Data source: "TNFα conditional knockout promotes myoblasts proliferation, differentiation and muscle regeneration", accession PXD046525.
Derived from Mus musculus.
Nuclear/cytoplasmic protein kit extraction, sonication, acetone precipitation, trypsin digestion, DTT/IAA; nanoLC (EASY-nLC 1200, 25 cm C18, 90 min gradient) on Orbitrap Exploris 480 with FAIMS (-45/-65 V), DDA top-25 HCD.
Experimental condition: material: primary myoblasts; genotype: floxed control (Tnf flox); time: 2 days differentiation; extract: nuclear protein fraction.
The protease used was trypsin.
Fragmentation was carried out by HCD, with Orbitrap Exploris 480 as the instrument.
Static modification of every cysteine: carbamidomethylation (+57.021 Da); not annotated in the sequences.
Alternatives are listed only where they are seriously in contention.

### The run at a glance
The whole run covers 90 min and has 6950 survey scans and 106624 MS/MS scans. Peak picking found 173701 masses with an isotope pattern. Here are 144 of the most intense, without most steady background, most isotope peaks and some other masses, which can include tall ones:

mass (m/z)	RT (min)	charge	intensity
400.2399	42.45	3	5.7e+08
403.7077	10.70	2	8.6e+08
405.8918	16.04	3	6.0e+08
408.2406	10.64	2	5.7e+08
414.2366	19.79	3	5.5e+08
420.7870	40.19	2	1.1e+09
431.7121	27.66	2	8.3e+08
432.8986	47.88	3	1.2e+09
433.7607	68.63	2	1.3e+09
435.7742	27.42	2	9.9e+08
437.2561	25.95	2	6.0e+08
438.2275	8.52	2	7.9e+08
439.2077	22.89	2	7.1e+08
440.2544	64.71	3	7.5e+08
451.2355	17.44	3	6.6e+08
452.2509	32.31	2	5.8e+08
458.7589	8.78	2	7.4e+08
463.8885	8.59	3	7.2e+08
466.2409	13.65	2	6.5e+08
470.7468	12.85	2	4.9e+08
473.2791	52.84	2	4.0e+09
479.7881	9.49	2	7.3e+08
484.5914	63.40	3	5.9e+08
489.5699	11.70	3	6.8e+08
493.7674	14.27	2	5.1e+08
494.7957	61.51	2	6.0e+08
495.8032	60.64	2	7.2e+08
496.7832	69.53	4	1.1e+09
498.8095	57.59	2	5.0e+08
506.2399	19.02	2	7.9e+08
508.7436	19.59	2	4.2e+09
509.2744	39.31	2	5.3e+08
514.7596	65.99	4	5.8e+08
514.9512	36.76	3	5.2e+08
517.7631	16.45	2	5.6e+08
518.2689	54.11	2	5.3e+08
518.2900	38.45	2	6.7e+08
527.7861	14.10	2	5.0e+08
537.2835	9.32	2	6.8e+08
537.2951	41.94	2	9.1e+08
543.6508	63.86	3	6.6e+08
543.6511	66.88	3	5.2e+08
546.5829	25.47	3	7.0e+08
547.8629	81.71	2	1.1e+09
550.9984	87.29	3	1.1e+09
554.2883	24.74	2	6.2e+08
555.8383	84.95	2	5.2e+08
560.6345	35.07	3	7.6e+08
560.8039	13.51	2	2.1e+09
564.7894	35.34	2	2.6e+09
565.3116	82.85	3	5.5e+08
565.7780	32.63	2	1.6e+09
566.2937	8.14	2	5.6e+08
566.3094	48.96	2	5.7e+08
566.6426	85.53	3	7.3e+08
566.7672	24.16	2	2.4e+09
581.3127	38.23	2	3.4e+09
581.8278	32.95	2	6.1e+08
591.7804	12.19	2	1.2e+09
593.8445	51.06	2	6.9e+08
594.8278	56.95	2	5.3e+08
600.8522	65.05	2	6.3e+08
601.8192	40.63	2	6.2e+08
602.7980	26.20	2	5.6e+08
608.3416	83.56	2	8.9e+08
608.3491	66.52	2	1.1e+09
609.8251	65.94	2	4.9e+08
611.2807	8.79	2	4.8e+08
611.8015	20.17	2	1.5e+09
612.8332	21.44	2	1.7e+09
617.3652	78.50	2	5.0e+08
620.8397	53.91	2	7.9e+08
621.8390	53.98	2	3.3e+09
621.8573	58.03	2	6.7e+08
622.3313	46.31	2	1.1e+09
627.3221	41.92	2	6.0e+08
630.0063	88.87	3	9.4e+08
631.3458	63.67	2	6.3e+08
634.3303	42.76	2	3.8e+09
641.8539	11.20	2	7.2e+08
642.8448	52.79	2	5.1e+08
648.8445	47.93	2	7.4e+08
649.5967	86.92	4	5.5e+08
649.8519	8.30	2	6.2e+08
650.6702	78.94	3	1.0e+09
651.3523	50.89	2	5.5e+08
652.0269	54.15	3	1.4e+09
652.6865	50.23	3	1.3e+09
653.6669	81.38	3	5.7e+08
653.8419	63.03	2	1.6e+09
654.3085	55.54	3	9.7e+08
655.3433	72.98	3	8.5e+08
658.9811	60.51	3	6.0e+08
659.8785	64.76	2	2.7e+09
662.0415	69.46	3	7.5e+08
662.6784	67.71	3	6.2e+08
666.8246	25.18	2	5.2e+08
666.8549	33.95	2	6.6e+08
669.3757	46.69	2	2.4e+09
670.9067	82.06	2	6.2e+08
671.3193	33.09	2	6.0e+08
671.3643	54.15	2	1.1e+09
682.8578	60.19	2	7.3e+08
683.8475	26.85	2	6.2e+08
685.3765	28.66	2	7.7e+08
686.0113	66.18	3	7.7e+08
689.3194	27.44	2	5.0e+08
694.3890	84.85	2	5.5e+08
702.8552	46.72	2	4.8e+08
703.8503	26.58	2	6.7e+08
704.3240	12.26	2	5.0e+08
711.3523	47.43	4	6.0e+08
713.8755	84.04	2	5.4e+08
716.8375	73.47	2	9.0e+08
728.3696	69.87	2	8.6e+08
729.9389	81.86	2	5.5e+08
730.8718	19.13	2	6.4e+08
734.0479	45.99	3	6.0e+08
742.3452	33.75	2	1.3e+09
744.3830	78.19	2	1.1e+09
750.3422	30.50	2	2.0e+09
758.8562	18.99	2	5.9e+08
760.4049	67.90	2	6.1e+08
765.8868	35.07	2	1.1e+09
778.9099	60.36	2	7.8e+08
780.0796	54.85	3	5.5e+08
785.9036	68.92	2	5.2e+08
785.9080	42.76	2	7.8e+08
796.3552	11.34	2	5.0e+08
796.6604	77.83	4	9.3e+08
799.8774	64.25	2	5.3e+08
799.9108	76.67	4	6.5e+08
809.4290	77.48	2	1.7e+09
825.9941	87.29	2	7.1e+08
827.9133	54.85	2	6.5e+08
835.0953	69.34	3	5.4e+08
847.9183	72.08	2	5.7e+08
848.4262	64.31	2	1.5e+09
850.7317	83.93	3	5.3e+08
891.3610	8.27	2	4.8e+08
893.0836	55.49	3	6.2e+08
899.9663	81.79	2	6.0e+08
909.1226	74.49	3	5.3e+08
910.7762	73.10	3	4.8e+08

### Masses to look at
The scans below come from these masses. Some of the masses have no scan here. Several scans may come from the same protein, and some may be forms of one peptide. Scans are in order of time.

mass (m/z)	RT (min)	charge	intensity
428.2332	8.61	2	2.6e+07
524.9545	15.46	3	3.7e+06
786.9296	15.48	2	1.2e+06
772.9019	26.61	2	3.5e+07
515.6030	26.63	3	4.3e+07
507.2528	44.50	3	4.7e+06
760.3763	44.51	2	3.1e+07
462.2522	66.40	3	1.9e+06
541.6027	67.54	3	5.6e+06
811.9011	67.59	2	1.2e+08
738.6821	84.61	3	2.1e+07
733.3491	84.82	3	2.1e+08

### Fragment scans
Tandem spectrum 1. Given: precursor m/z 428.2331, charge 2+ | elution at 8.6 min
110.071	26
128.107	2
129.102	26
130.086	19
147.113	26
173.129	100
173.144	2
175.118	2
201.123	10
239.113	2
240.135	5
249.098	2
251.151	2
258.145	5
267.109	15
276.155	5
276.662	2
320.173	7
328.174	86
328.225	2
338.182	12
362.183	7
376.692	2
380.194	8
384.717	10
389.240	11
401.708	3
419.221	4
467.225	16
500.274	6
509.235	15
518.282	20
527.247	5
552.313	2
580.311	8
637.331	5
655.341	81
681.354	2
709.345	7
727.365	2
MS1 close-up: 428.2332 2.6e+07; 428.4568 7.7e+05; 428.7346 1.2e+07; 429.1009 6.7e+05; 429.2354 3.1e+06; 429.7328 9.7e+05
Hits:
- SIHELEK [0.99]
Fragment assignments:
110.071 imm(H)
129.102 y1-18
130.086 y1-17
147.113 y1
173.129 a2
201.123 b2
239.113 internal HE-28
249.098 internal HE-18
251.151 internal IH
258.145 y2-18
267.109 internal HE
276.155 y2
320.173 b3-18
328.174 y5^2
338.182 b3
362.183 internal IHE-18
380.194 internal IHE
384.717 y6^2
389.240 y3
467.225 b4
500.274 y4-18
509.235 internal HELE
518.282 y4
552.313 a5
580.311 b5
637.331 y5-18
655.341 y5
681.354 a6
709.345 b6

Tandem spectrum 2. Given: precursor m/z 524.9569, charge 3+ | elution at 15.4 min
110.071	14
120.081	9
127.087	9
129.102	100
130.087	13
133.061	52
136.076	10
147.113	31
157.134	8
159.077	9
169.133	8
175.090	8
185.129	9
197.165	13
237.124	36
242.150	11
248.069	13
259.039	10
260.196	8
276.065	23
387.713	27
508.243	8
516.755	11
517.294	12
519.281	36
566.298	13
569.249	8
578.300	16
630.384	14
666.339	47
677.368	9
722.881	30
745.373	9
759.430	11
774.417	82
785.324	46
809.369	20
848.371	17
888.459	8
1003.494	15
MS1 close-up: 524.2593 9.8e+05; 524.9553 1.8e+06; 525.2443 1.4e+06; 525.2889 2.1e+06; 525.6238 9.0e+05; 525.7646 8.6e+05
Hits:
- KIAEKDEEIEQLK [0.99]
Fragment assignments:
129.102 y1-18
130.087 y1-17
147.113 y1
260.196 y2
517.294 y4
519.281 prec-17^3
566.298 y9^2
630.384 y5
666.339 y11^2
722.881 y12^2
759.430 y6
888.459 y7
1003.494 y8

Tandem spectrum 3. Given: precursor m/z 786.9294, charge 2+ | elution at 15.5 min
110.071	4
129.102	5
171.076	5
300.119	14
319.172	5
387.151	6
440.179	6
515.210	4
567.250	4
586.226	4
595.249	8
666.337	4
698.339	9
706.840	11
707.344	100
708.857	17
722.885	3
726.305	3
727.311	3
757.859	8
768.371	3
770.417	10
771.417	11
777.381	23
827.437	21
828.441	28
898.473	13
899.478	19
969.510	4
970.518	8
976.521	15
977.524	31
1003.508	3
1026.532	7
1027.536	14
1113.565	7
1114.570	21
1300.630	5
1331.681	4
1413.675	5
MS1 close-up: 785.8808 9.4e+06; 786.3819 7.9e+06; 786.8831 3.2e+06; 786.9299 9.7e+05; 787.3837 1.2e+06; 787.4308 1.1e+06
Same neutral mass as scan 2, in a different charge state and at about the same time. The peaks in common include that scan's y8, y11^2 and y12^2.
Hits:
- KIAEKDEEIEQLK [0.90]
Fragment assignments:
129.102 y1-18
666.337 y11^2
722.885 y12^2
1003.508 y8
1113.565 y9-18
1114.570 y9-17
1331.681 y11

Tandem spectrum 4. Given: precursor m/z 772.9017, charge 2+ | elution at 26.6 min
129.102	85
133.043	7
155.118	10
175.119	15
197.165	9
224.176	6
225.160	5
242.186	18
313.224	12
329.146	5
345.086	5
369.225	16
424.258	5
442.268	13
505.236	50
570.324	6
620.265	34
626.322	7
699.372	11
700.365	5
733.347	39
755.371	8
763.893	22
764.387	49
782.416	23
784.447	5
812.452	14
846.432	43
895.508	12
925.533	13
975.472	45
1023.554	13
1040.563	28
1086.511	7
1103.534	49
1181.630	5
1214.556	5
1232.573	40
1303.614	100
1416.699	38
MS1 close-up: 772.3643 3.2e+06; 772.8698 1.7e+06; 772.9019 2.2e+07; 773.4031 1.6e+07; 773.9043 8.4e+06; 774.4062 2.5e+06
Hits:
- KLAEQELLDSNER [0.99]
Fragment assignments:
175.119 y1
224.176 b2-18
225.160 b2-17
242.186 b2
313.224 b3
329.146 internal AEQ
424.258 b4-18
442.268 b4
505.236 y4
570.324 b5
620.265 y5
699.372 b6
733.347 y6
763.893 prec-18^2
764.387 prec-17^2
812.452 b7
846.432 y7
925.533 b8
975.472 y8
1040.563 b9
1086.511 y9-17
1103.534 y9
1214.556 y10-18
1232.573 y10
1303.614 y11
1416.699 y12
Looks chimeric with: DSCSAQLGVQEPPR, 2+, precursor 772.36. Ions: y3 369.225, y5 626.322, y7 782.416, y9 1023.554, y11 1181.630

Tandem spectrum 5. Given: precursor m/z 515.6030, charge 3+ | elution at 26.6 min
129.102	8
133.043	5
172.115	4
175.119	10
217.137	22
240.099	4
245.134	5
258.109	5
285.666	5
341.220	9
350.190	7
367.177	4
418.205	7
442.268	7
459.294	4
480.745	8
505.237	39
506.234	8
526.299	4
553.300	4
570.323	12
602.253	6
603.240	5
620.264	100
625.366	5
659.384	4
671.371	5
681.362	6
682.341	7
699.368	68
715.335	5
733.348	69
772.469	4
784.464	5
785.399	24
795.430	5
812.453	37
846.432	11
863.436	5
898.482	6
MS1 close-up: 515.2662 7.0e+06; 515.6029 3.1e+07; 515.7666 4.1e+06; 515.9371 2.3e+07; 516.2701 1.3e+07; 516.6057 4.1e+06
Same neutral mass as scan 4, in a different charge state and at about the same time. Recurring here: that scan's b5, b6, b7, y1, y4, y5, y6 and y7.
Hits:
- KLAEQELLDSNER [0.99]
Fragment assignments:
175.119 y1
240.099 internal EQ-18
258.109 internal EQ
285.666 b5^2
350.190 b6^2
367.177 y6^2
418.205 y3
442.268 b4
505.237 y4
553.300 b5-17
570.323 b5
602.253 y5-18
603.240 y5-17
620.264 y5
671.371 a6
681.362 b6-18
682.341 b6-17
699.368 b6
715.335 y6-18
733.348 y6
795.430 b7-17
812.453 b7
846.432 y7
Looks chimeric with: MLCVNAPPK, 2+, precursor 515.27. Ions: b2 245.134, y3 341.220, y5 526.299, y6 625.366, y7 785.399, y8 898.482

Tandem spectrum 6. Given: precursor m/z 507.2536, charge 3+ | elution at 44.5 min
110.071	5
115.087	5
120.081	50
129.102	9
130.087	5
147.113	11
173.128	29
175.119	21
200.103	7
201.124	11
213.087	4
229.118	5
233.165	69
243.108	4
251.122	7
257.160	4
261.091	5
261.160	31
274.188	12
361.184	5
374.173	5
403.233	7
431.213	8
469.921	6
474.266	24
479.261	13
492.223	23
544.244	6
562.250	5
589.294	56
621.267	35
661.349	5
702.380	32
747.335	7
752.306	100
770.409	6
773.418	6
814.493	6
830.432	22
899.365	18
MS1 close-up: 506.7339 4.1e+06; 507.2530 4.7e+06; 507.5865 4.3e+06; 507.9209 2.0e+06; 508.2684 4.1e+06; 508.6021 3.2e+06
Hits:
- TVETMQGALDAEVR [0.99]
Fragment assignments:
173.128 a2
175.119 y1
201.124 b2
257.160 y2-17
274.188 y2
403.233 y3
431.213 b4
474.266 y4
544.244 b5-18
562.250 b5
589.294 y5
702.380 y6
747.335 b7
773.418 y7
830.432 y8
Looks chimeric with: LFMEMADR, 2+, precursor 506.73. Ions: b2 261.160, y3 361.184, y4 492.223, y5 621.267, y6 752.306

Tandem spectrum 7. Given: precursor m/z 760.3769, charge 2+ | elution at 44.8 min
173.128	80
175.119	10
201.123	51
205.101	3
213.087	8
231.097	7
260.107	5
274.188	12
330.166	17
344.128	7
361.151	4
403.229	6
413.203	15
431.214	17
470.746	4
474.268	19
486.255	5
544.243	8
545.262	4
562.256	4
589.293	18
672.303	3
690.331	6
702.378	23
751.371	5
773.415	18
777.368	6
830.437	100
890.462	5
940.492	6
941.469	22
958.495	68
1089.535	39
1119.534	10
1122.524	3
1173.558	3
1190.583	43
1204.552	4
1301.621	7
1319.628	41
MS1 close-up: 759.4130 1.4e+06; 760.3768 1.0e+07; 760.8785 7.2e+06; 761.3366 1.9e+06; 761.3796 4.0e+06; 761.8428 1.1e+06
The same neutral mass as scan 6, in a different charge state and at about the same time. The peaks in common include that scan's y1, y2, y3, y4, y5, y6, y7 and y8.
Hits:
- TVETMQGALDAEVR [0.99]
Fragment assignments:
173.128 a2
175.119 y1
201.123 b2
213.087 internal ET-18
231.097 internal ET
260.107 internal MQ
274.188 y2
330.166 b3
403.229 y3
413.203 b4-18
431.214 b4
470.746 y9-18^2
474.268 y4
544.243 b5-18
562.256 b5
589.293 y5
672.303 b6-18
702.378 y6
751.371 prec-18^2
773.415 y7
830.437 y8
940.492 y9-18
941.469 y9-17
958.495 y9
1089.535 y10
1173.558 y11-17
1190.583 y11
1301.621 y12-18
1319.628 y12

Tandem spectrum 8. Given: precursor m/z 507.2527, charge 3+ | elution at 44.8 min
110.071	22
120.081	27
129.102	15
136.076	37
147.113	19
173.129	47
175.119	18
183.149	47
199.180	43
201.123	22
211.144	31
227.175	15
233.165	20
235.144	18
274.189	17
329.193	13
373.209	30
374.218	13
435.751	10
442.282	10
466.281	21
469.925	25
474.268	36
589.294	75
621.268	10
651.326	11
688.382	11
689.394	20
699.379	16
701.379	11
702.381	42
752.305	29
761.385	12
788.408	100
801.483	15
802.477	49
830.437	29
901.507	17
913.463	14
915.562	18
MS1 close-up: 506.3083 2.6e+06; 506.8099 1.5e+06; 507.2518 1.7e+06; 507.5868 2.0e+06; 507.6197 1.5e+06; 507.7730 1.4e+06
The same precursor as scan 6 and at about the same time. Recurring here: scan 6's b2, y1, y2, y4, y5, y6 and y8.
Hits:
- TVETMQGALDAEVR [0.99]
Fragment assignments:
173.129 a2
175.119 y1
201.123 b2
274.189 y2
474.268 y4
589.294 y5
702.381 y6
830.437 y8

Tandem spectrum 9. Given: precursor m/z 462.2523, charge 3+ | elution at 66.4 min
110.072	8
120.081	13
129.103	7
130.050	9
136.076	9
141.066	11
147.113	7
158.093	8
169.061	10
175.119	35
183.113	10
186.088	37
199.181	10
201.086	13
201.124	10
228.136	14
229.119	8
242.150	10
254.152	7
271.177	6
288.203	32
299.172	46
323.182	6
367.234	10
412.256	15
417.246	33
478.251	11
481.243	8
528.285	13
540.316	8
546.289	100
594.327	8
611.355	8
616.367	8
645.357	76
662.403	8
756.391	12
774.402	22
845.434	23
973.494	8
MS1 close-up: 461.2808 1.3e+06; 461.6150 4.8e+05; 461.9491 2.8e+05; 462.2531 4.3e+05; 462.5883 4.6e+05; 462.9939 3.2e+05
Hits:
- ANLLQAEVEELR [0.99]
Fragment assignments:
158.093 a2
169.061 b2-17
175.119 y1
186.088 b2
201.086 internal AE
201.124 internal EV-28
228.136 internal NL
229.119 internal EV
242.150 internal LQ
271.177 a3
288.203 y2
299.172 b3
323.182 y5^2
412.256 b4
417.246 y3
478.251 y8-18^2
540.316 b5
546.289 y4
594.327 b6-17
611.355 b6
645.357 y5
756.391 y6-18
774.402 y6
845.434 y7
973.494 y8

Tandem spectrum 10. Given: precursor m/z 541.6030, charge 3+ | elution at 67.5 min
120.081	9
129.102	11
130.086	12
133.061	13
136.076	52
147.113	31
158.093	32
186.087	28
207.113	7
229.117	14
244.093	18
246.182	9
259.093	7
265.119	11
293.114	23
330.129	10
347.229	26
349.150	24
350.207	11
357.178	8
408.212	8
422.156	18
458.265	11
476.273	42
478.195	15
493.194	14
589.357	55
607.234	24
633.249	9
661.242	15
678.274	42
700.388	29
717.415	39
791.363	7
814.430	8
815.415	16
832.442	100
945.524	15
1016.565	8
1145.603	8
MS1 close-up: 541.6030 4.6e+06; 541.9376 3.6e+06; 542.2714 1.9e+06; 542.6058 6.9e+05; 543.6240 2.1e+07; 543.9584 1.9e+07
Hits:
- NAYEEALDQLETVK [0.99]
Fragment assignments:
129.102 y1-18
130.086 y1-17
136.076 imm(Y)
147.113 y1
158.093 a2
186.087 b2
229.117 internal LD
244.093 internal DQ
246.182 y2
259.093 internal EE
265.119 internal YE-28
293.114 internal YE
330.129 internal EEA
347.229 y3
349.150 b3
350.207 y6-18^2
357.178 internal LDQ
408.212 y7-17^2
422.156 internal YEE
458.265 y4-18
476.273 y4
478.195 b4
493.194 internal AYEE
589.357 y5
607.234 b5
661.242 b6-17
678.274 b6
700.388 y6-17
717.415 y6
791.363 b7
814.430 y7-18
815.415 y7-17
832.442 y7
945.524 y8
1016.565 y9
1145.603 y10

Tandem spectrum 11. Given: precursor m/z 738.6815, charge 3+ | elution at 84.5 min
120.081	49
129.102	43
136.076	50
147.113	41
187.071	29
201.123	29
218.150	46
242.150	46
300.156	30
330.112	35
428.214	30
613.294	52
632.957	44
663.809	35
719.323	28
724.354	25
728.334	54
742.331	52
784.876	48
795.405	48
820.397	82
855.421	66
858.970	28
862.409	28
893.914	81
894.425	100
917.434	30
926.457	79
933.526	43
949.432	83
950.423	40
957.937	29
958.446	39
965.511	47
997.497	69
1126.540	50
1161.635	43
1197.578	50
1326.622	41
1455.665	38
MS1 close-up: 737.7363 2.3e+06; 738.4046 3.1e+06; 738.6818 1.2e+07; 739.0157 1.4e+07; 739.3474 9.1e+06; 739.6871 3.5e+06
Hits:
- ADIQM(+15.99)ALEEAEAALEHEEAK [0.99]
Fragment assignments:
129.102 y1-18
147.113 y1
187.071 b2
201.123 y2-17
218.150 y2
242.150 internal IQ
300.156 b3
428.214 b4
613.294 y5
663.809 y12^2
719.323 y13-18^2
728.334 y13^2
742.331 y6
784.876 y14^2
820.397 y15^2
855.421 y7
893.914 y16^2
926.457 y8
949.432 y17-17^2
957.937 y17^2
958.446 y17^2+i
997.497 y9
1126.540 y10
1197.578 y11
1326.622 y12
1455.665 y13

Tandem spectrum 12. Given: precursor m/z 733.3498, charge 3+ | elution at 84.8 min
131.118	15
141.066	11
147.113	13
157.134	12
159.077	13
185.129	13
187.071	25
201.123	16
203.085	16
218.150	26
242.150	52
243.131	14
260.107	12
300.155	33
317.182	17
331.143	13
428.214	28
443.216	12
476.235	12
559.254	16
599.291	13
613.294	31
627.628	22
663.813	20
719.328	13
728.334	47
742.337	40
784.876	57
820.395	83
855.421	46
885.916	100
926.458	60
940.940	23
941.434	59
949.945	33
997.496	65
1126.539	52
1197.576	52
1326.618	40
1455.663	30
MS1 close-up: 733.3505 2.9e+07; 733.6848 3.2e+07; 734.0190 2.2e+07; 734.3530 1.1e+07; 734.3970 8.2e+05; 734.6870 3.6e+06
Relative to scan 11, the neutral mass is about 16.00 Da lighter. Shared peaks include that scan's y10, y11, y12, y12^2, y13, y13^2, y14^2 and y15^2. Moved by the same mass, divided by the ion's charge: scan 11's y16^2 to 885.916, y17^2 to 949.945.
Hits:
- ADIQMALEEAEAALEHEEAK [0.99]
Fragment assignments:
147.113 y1
157.134 internal AL-28
159.077 a2
185.129 internal AL
187.071 b2
201.123 y2-17
203.085 internal MA
218.150 y2
242.150 internal IQ
260.107 internal QM
300.155 b3
331.143 internal QMA
428.214 b4
443.216 internal ALEE
476.235 y4
559.254 b5
599.291 y11^2
613.294 y5
663.813 y12^2
719.328 y13-18^2
728.334 y13^2
742.337 y6
784.876 y14^2
820.395 y15^2
855.421 y7
885.916 y16^2
926.458 y8
940.940 y17-18^2
941.434 y17-17^2
949.945 y17^2
997.496 y9
1126.539 y10
1197.576 y11
1326.618 y12
1455.663 y13

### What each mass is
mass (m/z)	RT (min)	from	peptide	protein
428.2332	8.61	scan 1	SIHELEK	Myh3 (or a close relative)
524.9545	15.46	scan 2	KIAEKDEEIEQLK	Myh3
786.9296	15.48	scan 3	KIAEKDEEIEQLK	Myh3
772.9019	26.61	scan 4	KLAEQELLDSNER	Myh3
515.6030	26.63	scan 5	KLAEQELLDSNER	Myh3
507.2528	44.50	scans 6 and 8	TVETMQGALDAEVR	Myh3
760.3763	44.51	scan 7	TVETMQGALDAEVR	Myh3
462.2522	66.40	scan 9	ANLLQAEVEELR	Myh3
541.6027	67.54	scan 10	NAYEEALDQLETVK	Myh3
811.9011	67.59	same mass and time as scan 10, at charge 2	NAYEEALDQLETVK	Myh3
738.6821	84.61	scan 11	ADIQM(+15.99)ALEEAEAALEHEEAK	Myh3
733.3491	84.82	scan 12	ADIQMALEEAEAALEHEEAK	Myh3

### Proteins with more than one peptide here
- Scans 1, 2, 3, 4, 5, 6, 7, 8, 9, 10, 11 and 12: 7 peptides of Myosin-3 (Myh3, P13541). These scans cover residues 1487-1500, 1523-1529, 1539-1558, 1576-1588, 1594-1607, 1679-1690 and 1701-1713 of its 1940 residues. 1 of the peptides could also come from a close relative.